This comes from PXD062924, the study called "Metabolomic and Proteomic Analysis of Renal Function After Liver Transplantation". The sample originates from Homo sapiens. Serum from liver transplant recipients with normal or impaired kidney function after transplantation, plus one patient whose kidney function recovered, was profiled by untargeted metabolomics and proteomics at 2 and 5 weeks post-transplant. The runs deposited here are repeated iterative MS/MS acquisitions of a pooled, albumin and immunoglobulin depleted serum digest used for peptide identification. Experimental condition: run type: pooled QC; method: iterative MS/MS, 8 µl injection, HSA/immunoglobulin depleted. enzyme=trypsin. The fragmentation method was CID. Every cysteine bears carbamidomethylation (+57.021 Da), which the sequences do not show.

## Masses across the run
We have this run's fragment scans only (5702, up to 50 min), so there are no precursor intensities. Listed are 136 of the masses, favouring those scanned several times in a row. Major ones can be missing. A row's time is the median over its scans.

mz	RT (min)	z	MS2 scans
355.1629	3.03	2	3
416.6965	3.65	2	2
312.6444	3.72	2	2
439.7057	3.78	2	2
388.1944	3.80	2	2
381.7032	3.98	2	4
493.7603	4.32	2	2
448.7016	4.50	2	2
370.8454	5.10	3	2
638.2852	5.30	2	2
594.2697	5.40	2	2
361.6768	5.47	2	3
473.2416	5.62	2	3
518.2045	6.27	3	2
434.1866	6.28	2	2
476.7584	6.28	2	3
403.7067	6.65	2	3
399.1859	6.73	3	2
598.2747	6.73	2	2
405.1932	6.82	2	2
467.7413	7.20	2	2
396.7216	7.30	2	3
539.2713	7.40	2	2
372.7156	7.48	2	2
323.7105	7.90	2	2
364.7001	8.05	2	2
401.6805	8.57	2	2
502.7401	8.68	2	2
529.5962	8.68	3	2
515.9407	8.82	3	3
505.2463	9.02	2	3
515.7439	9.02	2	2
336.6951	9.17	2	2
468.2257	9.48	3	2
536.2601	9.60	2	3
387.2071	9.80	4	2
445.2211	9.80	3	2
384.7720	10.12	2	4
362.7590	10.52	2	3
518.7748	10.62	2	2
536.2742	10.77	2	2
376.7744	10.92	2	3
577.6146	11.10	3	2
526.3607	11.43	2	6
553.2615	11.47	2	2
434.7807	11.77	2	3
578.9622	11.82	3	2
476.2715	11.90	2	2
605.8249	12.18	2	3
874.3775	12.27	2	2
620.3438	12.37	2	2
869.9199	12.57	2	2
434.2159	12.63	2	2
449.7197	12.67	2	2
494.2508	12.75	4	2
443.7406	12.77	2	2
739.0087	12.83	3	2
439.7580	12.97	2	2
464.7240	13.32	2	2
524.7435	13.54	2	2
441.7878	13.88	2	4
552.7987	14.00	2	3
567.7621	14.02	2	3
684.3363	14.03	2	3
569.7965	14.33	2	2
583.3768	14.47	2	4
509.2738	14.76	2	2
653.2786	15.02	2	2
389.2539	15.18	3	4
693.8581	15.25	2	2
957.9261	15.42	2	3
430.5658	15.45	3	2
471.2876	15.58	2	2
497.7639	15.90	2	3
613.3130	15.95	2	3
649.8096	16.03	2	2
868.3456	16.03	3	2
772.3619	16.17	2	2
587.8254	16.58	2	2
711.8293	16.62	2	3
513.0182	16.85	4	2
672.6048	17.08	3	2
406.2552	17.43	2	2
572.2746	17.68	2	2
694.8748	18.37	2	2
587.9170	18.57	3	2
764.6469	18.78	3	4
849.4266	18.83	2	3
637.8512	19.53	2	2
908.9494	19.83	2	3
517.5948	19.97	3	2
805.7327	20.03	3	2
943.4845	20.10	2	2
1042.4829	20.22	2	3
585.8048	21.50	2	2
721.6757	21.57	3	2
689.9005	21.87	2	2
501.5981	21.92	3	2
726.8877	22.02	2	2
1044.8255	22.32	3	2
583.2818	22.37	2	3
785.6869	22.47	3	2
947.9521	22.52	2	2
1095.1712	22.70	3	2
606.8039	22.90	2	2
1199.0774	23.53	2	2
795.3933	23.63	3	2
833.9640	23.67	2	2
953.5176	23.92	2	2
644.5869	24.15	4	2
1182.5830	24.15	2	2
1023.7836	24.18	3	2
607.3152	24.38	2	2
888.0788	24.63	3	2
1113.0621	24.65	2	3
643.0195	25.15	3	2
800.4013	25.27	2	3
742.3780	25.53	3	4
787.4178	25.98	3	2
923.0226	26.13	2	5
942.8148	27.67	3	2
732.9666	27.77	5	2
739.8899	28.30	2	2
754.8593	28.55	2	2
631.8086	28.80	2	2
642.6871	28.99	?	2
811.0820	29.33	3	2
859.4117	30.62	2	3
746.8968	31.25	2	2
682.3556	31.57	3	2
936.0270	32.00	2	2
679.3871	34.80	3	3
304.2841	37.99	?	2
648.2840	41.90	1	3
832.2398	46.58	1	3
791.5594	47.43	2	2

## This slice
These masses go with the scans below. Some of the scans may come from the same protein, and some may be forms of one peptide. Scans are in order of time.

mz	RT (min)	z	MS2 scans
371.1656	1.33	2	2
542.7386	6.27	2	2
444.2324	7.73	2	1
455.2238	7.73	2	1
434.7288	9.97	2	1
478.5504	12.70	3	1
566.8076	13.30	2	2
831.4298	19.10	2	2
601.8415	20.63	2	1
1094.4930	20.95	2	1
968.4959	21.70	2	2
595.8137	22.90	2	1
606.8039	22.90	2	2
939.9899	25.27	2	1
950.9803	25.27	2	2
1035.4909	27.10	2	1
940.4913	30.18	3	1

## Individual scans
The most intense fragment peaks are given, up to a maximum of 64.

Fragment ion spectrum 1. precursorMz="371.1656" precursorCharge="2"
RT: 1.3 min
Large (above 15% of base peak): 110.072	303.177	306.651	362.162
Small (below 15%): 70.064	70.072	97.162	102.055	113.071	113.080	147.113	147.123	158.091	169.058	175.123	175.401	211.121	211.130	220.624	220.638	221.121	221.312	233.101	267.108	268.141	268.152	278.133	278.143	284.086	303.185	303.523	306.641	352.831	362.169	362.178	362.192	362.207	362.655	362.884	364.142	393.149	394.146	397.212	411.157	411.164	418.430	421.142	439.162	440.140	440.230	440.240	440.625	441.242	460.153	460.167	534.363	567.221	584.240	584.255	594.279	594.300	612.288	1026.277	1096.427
Likeliest peptide: EGDHGAR, 95%
Peak annotations:
* 175.123 = y1
* 303.177 = y3
* 440.240 = y4
* 220.624 = y4^2+
* 278.133 = y5^2+
* 612.288 = y6
* 306.651 = y6^2+
* 439.162 = b4
* 567.221 = b6
* 158.091 = y1-NH3
* 594.279 = y6-H2O
* 169.058 = b2-H2O
* 284.086 = b3-H2O
* 421.142 = b4-H2O
* 102.055 = a1
* 411.164 = a4
* 362.162 = parent-H2O^2+
* 362.655 = parent-NH3^2+
* 110.072 = H immonium

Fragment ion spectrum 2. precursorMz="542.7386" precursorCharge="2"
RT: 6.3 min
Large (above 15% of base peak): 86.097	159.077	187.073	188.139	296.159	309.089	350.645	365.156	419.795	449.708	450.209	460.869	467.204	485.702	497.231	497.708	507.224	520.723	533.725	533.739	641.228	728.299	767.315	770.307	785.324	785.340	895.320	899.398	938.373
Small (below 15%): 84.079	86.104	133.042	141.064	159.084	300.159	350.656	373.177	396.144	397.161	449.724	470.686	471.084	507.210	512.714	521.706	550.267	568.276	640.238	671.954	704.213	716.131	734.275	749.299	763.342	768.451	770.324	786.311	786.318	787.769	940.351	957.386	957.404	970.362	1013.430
Likeliest peptide: not identified

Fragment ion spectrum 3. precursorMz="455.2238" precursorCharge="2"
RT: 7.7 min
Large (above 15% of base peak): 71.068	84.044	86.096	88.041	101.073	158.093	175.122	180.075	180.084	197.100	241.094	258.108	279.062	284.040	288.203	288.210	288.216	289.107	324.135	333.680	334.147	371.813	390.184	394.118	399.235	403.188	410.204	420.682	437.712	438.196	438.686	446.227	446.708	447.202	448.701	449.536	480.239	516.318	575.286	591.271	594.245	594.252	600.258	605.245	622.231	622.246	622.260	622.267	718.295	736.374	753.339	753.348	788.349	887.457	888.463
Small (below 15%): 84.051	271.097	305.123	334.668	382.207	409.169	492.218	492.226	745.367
Likeliest peptide: NEQVEIR and a sodium ion in place of a proton (+21.982 Da), position not fixed by the fragments, 85%; else none of these, 15%
Peak annotations:
* 175.122 = y1
* 288.203 = y2
* 516.318 = y4
* 622.246 = b5
* 158.093 = y1-NH3
* 399.235 = y3-H2O
* 718.295 = b6-NH3
* 594.252 = a5
* 446.227 = parent-H2O^2+
* 446.708 = parent-NH3^2+
* 84.044 = E-H2O immonium
* 86.096 = L/I immonium

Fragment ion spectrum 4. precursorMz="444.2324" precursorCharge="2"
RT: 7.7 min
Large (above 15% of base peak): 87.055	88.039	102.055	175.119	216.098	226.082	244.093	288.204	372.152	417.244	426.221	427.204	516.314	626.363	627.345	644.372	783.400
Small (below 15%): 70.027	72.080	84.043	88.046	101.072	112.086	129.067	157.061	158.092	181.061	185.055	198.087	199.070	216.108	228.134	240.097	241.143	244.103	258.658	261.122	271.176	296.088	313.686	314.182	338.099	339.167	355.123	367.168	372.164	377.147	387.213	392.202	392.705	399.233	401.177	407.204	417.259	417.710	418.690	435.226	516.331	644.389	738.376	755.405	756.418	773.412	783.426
Compared with scan 3, this peptide measures about 21.98 Da lighter. Shared peaks include scan 3's y1, y2 and y4.
Likeliest peptide: NEQVEIR, 99%
Peak annotations:
* 175.119 = y1
* 288.204 = y2
* 417.244 = y3
* 516.314 = y4
* 258.658 = y4^2+
* 644.372 = y5
* 773.412 = y6
* 387.213 = y6^2+
* 244.093 = b2
* 372.152 = b3
* 158.092 = y1-NH3
* 271.176 = y2-NH3
* 399.233 = y3-H2O
* 626.363 = y5-H2O
* 627.345 = y5-NH3
* 313.686 = y5-H2O^2+
* 755.405 = y6-H2O
* 226.082 = b2-H2O
* 355.123 = b3-NH3
* 87.055 = a1
* 216.098 = a2
* 435.226 = parent-H2O^2+
* 228.134 = int. QV
* 72.080 = V immonium
* 84.043 = E-H2O immonium
* 101.072 = Q immonium
* 102.055 = E immonium
* 112.086 = R-NH3 immonium

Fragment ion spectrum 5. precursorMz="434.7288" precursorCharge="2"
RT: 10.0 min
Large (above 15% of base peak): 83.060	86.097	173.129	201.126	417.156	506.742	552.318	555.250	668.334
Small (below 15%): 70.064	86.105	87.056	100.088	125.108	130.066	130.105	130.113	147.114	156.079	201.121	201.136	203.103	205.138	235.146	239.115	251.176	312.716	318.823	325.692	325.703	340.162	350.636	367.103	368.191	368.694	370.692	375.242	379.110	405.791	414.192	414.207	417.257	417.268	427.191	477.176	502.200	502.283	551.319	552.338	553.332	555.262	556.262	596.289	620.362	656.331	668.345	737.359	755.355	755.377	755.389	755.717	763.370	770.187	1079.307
Likeliest peptide: LSINTHPS, 98%
Peak annotations:
* 203.103 = y2
* 340.162 = y3
* 555.250 = y5
* 668.334 = y6
* 755.377 = y7
* 201.121 = b2
* 737.359 = y7-H2O
* 173.129 = a2
* 70.064 = P immonium
* 86.097 = L/I immonium
* 87.056 = N immonium

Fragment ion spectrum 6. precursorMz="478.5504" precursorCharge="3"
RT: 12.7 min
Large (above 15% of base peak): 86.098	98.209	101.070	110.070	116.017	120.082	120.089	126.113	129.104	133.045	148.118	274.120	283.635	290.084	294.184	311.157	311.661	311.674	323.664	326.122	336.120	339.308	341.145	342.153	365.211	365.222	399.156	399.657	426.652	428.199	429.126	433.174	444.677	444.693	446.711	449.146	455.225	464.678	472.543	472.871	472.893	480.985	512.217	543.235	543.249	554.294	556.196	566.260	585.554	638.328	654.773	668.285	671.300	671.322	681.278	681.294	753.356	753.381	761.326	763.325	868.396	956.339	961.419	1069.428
Likeliest peptide: (+26.02)-VSHSEDDCLAFK, 80%; else none of these, 20%
Peak annotations:
* 294.184 = y2
* 365.222 = y3
* 638.328 = y5
* 753.356 = y6
* 868.396 = y7
* 654.773 = y11^2+
* 566.260 = b5
* 283.635 = b5^2+
* 681.278 = b6
* 341.145 = b6^2+
* 956.339 = b8
* 1069.428 = b9
* 129.104 = y1-H2O
* 311.157 = y5-NH3^2+
* 472.543 = parent-H2O^3+
* 472.871 = parent-NH3^3+
* 86.098 = L/I immonium
* 110.070 = H immonium
* 120.082 = F immonium
* 133.045 = C(cam) immonium

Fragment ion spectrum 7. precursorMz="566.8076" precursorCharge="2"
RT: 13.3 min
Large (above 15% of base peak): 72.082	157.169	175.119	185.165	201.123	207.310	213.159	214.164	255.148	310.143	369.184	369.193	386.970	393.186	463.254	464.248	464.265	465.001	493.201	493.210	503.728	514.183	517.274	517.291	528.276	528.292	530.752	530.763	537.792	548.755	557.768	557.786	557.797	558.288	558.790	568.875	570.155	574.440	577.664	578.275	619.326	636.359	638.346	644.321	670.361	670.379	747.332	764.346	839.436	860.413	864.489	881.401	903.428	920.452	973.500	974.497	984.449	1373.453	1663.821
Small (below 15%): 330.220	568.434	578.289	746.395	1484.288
Likeliest peptide: VLLDGVQNPR with a sodium ion in place of a proton (+21.982 Da); the site is not settled, 40%; else none of these, 60%
Peak annotations:
* 175.119 = y1
* 670.361 = y6
* 920.452 = y8
* 517.274 = y9^2+
* 213.159 = b2
* 463.254 = b4
* 255.148 = y2-NH3
* 369.184 = y3-NH3
* 903.428 = y8-NH3
* 185.165 = a2
* 557.797 = parent-H2O^2+
* 558.288 = parent-NH3^2+
* 72.082 = V immonium

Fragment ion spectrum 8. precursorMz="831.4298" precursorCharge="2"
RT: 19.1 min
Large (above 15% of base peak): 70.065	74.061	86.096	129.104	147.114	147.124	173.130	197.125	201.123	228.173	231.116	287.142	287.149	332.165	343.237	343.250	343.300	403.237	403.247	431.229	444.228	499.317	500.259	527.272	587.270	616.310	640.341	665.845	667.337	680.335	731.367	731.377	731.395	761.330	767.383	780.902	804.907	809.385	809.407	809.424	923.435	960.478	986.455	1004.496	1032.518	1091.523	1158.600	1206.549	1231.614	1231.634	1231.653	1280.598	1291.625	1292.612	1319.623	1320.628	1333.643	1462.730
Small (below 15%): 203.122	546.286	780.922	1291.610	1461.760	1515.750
Likeliest peptide: TVMVNIENPEGIPVK, carrying a sodium ion in place of a proton (+21.982 Da) at an undetermined site, 90%
Peak annotations:
* 147.114 = y1
* 343.237 = y3
* 1004.496 = y9
* 1231.634 = y11
* 616.310 = y11^2+
* 665.845 = y12^2+
* 1461.760 = y13
* 731.377 = y13^2+
* 780.902 = y14^2+
* 201.123 = b2
* 332.165 = b3
* 431.229 = b4
* 809.385 = b7
* 923.435 = b8
* 1206.549 = b11
* 1319.623 = b12
* 1515.750 = b14
* 129.104 = y1-H2O
* 228.173 = y2-H2O
* 527.272 = b5-H2O
* 640.341 = b6-H2O
* 74.061 = a1
* 173.130 = a2
* 403.237 = a4
* 1291.625 = a12
* 203.122 = int. VM-CO
* 231.116 = int. VM
* 444.228 = int. VMVN
* 70.065 = P immonium
* 86.096 = L/I immonium
* 1320.628 = b12 isotope

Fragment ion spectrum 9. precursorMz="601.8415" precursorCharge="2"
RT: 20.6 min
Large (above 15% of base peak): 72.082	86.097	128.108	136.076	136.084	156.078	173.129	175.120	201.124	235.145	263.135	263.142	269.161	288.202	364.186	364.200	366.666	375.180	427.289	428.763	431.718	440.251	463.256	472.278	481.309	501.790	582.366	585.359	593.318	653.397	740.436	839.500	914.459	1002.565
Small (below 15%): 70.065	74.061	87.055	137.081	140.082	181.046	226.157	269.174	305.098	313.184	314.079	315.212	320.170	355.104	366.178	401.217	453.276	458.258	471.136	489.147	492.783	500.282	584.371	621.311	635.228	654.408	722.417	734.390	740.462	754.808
Likeliest peptide: SLYVSATVILH, 99%
Peak annotations:
* 156.078 = y1
* 269.161 = y2
* 481.309 = y4
* 582.366 = y5
* 653.397 = y6
* 740.436 = y7
* 839.500 = y8
* 1002.565 = y9
* 501.790 = y9^2+
* 201.124 = b2
* 364.186 = b3
* 463.256 = b4
* 722.417 = y7-H2O
* 492.783 = y9-H2O^2+
* 173.129 = a2
* 593.318 = parent-NH3^2+
* 235.145 = int. YV-CO
* 263.142 = int. YV
* 427.289 = int. TVIL
* 72.082 = V immonium
* 74.061 = T immonium
* 86.097 = L/I immonium
* 136.076 = Y immonium
* 137.081 = Y immonium isotope

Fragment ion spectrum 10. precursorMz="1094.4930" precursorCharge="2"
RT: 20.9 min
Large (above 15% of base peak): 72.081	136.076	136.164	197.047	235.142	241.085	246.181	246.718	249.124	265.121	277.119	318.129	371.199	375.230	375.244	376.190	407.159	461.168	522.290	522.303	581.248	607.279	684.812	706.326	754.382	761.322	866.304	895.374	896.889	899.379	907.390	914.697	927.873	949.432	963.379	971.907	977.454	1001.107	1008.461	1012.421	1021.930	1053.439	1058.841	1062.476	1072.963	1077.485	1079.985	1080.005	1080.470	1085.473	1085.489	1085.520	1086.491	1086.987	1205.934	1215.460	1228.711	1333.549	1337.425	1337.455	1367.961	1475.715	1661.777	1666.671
Likeliest peptide: AYYENSPQQVFSTEFEVK and a sodium ion in place of a proton (+21.982 Da), position not fixed by the fragments, 40%; else none of these, 60%
Peak annotations:
* 246.181 = y2
* 522.290 = y4
* 1008.461 = y8
* 1661.777 = y14
* 977.454 = y16^2+
* 1085.489 = parent-H2O^2+
* 72.081 = V immonium
* 136.076 = Y immonium

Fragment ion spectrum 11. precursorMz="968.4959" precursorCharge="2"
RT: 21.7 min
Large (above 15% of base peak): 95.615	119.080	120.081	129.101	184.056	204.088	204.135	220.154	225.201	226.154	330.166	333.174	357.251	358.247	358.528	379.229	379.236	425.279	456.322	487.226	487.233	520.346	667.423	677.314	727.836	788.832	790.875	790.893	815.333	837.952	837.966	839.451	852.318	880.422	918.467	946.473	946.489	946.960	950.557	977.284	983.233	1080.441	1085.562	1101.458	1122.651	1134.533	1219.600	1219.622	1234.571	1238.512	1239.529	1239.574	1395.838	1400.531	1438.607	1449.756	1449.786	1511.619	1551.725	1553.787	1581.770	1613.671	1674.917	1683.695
Likeliest peptide: TCPKPDDLPFSTVVPLK and a sodium ion in place of a proton (+21.982 Da), position not fixed by the fragments, 40%; else none of these, 60%
Peak annotations:
* 357.251 = y3
* 456.322 = y4
* 1449.756 = y13
* 1674.917 = y15
* 837.952 = y15^2+
* 487.233 = b4
* 129.101 = y1-H2O
* 120.081 = F immonium

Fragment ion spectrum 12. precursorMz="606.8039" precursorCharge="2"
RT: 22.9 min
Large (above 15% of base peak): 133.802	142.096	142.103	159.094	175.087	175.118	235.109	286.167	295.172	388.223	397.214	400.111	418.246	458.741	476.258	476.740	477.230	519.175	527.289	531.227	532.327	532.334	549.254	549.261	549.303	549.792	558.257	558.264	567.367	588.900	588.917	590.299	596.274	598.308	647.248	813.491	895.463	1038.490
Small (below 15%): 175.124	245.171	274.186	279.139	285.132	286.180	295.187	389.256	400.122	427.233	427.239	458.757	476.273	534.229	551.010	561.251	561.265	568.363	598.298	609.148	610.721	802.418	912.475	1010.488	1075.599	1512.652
Likeliest peptide: DFDFVPPVVR, carrying a sodium ion in place of a proton (+21.982 Da) at an undetermined site, 40%; else none of these, 60%
Peak annotations:
* 175.118 = y1
* 274.186 = y2
* 567.367 = y5
* 813.491 = y7
* 1075.599 = y9
* 400.111 = b3
* 1038.490 = b9
* 1010.488 = a9
* 598.298 = parent-NH3^2+

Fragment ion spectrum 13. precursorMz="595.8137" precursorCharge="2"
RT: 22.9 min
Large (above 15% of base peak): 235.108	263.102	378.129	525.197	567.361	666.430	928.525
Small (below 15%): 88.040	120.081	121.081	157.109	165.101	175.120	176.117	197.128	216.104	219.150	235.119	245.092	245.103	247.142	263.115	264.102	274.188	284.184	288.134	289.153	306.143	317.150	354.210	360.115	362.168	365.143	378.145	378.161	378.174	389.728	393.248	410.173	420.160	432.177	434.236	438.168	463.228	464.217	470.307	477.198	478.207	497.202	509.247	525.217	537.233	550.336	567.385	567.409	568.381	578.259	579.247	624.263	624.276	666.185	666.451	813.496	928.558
Likeliest peptide: DFDFVPPVVR, 99%
Peak annotations:
* 175.120 = y1
* 274.188 = y2
* 470.307 = y4
* 567.361 = y5
* 284.184 = y5^2+
* 666.430 = y6
* 813.496 = y7
* 928.525 = y8
* 263.102 = b2
* 378.129 = b3
* 525.197 = b4
* 624.263 = b5
* 157.109 = y1-H2O
* 550.336 = y5-NH3
* 245.092 = b2-H2O
* 360.115 = b3-H2O
* 88.040 = a1
* 235.108 = a2
* 497.202 = a4
* 197.128 = int. VP
* 219.150 = int. FV-CO
* 247.142 = int. FV
* 362.168 = int. DFV
* 393.248 = int. VPPV
* 410.173 = int. FDF
* 120.081 = F immonium

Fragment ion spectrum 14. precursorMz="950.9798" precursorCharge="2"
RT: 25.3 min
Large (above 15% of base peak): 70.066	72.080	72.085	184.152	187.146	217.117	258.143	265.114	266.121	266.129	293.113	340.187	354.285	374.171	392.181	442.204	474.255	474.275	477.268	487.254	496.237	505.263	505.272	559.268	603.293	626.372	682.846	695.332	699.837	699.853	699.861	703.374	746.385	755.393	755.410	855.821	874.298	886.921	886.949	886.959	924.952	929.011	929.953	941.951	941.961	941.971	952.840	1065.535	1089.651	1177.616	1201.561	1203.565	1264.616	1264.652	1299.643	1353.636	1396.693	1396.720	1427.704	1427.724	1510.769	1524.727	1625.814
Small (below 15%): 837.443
Likeliest peptide: EYVLPSFEVIVEPTEK and a sodium ion in place of a proton (+21.982 Da), position not fixed by the fragments, 90%
Peak annotations:
* 474.255 = y4
* 1065.535 = y9
* 1299.643 = y11
* 1396.693 = y12
* 755.393 = y13^2+
* 293.113 = b2
* 392.181 = b3
* 505.263 = b4
* 1177.616 = b10
* 1427.704 = b12
* 1625.814 = b14
* 258.143 = y2-H2O
* 746.385 = y13-H2O^2+
* 374.171 = b3-H2O
* 487.254 = b4-H2O
* 265.114 = a2
* 477.268 = a4
* 941.971 = parent-H2O^2+
* 70.066 = P immonium
* 72.080 = V immonium

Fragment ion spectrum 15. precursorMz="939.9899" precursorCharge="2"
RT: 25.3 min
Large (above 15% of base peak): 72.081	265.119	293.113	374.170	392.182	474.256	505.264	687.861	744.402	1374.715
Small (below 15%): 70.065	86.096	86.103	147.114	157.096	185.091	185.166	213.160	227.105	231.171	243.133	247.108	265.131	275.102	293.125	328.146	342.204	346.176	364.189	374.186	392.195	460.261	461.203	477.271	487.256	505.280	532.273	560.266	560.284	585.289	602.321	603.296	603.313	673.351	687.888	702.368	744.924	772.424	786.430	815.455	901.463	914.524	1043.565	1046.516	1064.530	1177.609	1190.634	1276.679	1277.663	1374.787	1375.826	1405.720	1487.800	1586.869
Compared with scan 14, the neutral mass is about 21.98 Da lighter. Shared peaks include scan 14's b2, b3, b4, b10 and y4. Shifted by that mass, divided by the ion's charge: that scan's b12 to 1405.720, y9 to 1043.565, y11 to 1277.663, y12 to 1374.715, y13^2+ to 744.402.
Likeliest peptide: EYVLPSFEVIVEPTEK, 99%
Peak annotations:
* 147.114 = y1
* 474.256 = y4
* 603.296 = y5
* 702.368 = y6
* 815.455 = y7
* 914.524 = y8
* 1043.565 = y9
* 1190.634 = y10
* 1277.663 = y11
* 1374.715 = y12
* 687.861 = y12^2+
* 1487.800 = y13
* 744.402 = y13^2+
* 1586.869 = y14
* 293.113 = b2
* 392.182 = b3
* 505.264 = b4
* 602.321 = b5
* 1064.530 = b9
* 1177.609 = b10
* 1276.679 = b11
* 1405.720 = b12
* 585.289 = y5-H2O
* 275.102 = b2-H2O
* 374.170 = b3-H2O
* 487.256 = b4-H2O
* 1046.516 = b9-H2O
* 265.119 = a2
* 364.189 = a3
* 477.271 = a4
* 157.096 = int. PS-CO
* 185.091 = int. PS
* 185.166 = int. VL-CO
* 213.160 = int. VL
* 227.105 = int. EP
* 342.204 = int. EVI
* 461.203 = int. PSFE
* 70.065 = P immonium
* 72.081 = V immonium
* 86.096 = L/I immonium

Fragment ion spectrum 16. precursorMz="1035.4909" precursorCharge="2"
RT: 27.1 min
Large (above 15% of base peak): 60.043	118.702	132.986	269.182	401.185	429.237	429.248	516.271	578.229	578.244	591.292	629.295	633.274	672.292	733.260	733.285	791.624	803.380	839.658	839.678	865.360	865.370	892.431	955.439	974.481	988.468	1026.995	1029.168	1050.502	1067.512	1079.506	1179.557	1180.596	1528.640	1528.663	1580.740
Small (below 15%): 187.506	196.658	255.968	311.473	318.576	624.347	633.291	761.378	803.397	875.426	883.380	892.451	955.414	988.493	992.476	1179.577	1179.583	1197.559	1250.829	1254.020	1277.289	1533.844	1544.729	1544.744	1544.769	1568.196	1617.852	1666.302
Likeliest peptide: SILDISMMTGFAPDTDDLK, 70%; else none of these, 30%
Peak annotations:
* 591.292 = y5
* 803.380 = y7
* 1179.557 = y11
* 1528.663 = y14
* 429.237 = b4
* 992.476 = b9
* 1580.740 = b15
* 974.481 = b9-H2O
* 1026.995 = parent-NH3^2+
* 60.043 = S immonium

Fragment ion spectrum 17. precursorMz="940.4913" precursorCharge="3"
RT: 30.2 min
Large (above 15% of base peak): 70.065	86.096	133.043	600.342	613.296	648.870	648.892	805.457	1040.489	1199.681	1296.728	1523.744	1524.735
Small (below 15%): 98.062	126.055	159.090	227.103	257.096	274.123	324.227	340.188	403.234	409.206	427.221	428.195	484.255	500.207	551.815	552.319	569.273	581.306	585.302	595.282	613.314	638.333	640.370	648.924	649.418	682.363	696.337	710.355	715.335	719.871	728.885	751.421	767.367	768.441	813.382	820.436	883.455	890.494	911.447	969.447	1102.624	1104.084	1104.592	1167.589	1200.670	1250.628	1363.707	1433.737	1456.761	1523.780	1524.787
Likeliest peptide: WSPELPVCAPIICPPPSIPTFATLR, 99%
Peak annotations:
* 805.457 = y7
* 403.234 = y7^2+
* 1102.624 = y10
* 551.815 = y10^2+
* 1199.681 = y11
* 600.342 = y11^2+
* 1296.728 = y12
* 648.870 = y12^2+
* 1456.761 = y13
* 728.885 = y13^2+
* 890.494 = y16^2+
* 1104.084 = y20^2+
* 274.123 = b2
* 500.207 = b4
* 613.296 = b5
* 710.355 = b6
* 969.447 = b8
* 1040.489 = b9
* 1250.628 = b11
* 1363.707 = b12
* 1523.744 = b13
* 719.871 = y13-H2O^2+
* 595.282 = b5-H2O
* 585.302 = a5
* 227.103 = int. PE
* 324.227 = int. PII
* 340.188 = int. PEL
* 427.221 = int. SPEL
* 428.195 = int. PVCA
* 484.255 = int. PIIC
* 638.333 = int. PVCAPI
* 696.337 = int. PELPVC
* 70.065 = P immonium
* 86.096 = L/I immonium
* 133.043 = C(cam) immonium
* 159.090 = W immonium
* 1524.735 = b13 isotope

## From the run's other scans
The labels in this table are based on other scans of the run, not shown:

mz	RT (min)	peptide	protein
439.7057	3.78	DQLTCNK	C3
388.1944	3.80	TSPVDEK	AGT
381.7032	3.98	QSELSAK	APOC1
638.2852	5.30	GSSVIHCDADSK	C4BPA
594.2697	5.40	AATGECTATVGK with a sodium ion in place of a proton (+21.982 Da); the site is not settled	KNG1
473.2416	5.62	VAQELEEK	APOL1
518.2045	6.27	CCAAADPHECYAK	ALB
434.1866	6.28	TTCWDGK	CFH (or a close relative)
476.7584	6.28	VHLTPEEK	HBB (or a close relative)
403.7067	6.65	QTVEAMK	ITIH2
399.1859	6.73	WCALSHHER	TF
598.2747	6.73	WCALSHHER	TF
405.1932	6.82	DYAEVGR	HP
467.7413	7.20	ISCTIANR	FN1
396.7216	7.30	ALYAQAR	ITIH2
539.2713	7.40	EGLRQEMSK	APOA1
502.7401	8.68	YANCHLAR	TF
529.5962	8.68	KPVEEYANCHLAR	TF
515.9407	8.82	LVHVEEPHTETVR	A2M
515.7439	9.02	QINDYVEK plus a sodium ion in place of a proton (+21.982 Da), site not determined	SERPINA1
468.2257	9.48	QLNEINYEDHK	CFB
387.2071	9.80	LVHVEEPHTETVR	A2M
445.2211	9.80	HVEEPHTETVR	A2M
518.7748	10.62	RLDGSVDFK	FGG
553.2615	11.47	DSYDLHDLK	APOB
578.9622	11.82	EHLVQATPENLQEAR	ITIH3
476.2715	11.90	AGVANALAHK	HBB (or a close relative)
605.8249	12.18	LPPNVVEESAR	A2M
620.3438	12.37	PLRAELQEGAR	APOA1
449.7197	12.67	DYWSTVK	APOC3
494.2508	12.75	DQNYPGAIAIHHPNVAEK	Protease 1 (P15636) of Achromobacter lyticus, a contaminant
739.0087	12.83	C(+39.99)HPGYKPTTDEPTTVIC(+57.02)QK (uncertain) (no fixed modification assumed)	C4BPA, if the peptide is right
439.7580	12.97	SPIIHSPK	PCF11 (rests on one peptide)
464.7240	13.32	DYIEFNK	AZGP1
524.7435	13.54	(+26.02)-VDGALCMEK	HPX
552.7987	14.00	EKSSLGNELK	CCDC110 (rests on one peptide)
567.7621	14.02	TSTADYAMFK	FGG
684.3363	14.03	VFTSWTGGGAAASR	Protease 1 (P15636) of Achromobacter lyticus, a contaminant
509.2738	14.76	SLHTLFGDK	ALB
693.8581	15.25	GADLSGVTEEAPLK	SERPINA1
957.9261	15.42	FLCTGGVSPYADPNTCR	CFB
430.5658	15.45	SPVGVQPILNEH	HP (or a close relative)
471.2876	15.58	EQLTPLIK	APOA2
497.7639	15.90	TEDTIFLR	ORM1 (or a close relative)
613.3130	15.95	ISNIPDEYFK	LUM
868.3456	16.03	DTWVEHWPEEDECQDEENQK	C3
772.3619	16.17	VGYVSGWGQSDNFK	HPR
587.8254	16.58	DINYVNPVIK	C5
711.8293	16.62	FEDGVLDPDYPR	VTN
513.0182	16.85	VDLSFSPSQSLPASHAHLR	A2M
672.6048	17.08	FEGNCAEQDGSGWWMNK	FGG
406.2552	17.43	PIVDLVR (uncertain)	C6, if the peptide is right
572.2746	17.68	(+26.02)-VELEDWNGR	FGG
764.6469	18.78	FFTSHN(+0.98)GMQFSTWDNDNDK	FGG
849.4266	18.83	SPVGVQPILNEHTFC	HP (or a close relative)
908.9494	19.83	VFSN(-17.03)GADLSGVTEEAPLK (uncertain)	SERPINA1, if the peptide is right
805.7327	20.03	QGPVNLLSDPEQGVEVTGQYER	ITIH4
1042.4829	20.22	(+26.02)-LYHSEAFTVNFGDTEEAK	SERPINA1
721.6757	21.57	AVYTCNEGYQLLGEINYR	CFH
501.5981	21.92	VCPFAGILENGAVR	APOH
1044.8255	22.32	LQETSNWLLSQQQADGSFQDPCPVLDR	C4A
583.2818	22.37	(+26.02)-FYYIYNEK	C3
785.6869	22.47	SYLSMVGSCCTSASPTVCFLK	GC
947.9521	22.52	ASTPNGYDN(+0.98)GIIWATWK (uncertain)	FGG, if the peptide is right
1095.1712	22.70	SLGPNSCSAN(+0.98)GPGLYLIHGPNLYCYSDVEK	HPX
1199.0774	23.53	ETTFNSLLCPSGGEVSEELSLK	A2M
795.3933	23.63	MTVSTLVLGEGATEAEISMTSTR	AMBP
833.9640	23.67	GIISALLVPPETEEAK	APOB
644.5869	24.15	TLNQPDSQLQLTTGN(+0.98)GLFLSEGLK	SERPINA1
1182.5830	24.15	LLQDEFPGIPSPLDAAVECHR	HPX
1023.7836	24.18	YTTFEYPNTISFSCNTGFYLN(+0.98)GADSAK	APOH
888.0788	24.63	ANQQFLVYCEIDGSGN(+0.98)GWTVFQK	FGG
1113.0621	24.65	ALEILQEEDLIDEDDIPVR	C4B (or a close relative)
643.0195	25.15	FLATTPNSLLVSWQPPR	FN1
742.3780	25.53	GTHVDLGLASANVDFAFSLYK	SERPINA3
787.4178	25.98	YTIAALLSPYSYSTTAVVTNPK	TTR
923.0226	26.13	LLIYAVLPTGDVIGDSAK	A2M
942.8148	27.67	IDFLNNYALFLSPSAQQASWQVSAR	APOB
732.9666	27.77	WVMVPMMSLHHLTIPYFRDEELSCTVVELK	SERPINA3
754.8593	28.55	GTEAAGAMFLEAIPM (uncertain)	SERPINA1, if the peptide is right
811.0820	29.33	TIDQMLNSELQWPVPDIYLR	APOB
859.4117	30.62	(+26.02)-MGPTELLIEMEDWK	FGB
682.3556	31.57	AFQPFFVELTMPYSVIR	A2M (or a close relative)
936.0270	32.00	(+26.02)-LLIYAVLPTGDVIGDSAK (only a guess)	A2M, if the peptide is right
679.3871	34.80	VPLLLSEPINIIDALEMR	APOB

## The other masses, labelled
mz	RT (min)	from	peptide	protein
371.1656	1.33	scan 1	EGDHGAR	C3
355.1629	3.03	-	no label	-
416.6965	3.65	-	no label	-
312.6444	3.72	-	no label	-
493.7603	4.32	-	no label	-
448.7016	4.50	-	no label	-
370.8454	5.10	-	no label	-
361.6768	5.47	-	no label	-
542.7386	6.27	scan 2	no label	-
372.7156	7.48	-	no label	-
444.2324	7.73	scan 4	NEQVEIR	C3
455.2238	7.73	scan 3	NEQVEIR and a sodium ion in place of a proton (+21.982 Da), position not fixed by the fragments	C3
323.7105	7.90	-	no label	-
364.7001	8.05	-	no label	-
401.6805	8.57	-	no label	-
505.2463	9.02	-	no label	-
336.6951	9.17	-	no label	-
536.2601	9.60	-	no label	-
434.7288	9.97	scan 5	LSINTHPS	C3
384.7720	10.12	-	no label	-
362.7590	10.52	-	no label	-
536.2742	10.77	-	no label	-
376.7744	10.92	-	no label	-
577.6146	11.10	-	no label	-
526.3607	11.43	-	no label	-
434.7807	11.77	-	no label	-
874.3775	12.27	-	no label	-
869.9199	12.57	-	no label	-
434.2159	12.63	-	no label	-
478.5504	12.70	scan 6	(+26.02)-VSHSEDDCLAFK (uncertain)	C3, if the peptide is right
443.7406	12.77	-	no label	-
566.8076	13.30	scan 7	VLLDGVQNPR plus a sodium ion in place of a proton (+21.982 Da), site not determined (only a guess)	C3, if the peptide is right
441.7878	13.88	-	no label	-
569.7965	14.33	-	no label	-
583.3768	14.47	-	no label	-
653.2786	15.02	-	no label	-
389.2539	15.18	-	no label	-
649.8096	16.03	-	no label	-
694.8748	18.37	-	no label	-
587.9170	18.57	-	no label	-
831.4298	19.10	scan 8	TVMVNIENPEGIPVK with a sodium ion in place of a proton (+21.982 Da) (unlocalised)	C3
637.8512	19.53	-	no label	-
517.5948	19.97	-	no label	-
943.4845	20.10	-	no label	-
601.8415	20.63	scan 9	SLYVSATVILH	C3
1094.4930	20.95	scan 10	AYYENSPQQVFSTEFEVK and a sodium ion in place of a proton (+21.982 Da), position not fixed by the fragments (only a guess)	C3, if the peptide is right
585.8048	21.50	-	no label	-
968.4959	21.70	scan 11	TCPKPDDLPFSTVVPLK + a sodium ion in place of a proton (+21.982 Da) (site open) (only a guess)	APOH, if the peptide is right
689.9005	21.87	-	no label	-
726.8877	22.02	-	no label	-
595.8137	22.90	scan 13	DFDFVPPVVR	C3
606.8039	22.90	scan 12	DFDFVPPVVR + a sodium ion in place of a proton (+21.982 Da) (site open) (only a guess)	C3, if the peptide is right
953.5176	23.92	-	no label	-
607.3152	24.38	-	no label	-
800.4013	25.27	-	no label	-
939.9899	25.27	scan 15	EYVLPSFEVIVEPTEK	C3
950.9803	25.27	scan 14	EYVLPSFEVIVEPTEK + a sodium ion in place of a proton (+21.982 Da) (site open)	C3
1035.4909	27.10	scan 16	SILDISMMTGFAPDTDDLK (uncertain)	C3, if the peptide is right
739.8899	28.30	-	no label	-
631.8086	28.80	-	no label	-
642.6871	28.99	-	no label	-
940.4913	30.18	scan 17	WSPELPVCAPIICPPPSIPTFATLR	APOH
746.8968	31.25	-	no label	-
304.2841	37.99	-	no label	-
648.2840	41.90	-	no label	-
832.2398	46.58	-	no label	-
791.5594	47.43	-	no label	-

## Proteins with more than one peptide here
- Scans 1, 3, 4, 5, 8, 9, 13, 14 and 15: 7 peptides of Complement C3 (C3, P01024). These scans cover residues 162-176, 226-241, 323-333, 409-416, 586-592, 842-848 and 1245-1254 of its 1663 residues. Scans 6, 7, 10, 12 and 16 may belong here too.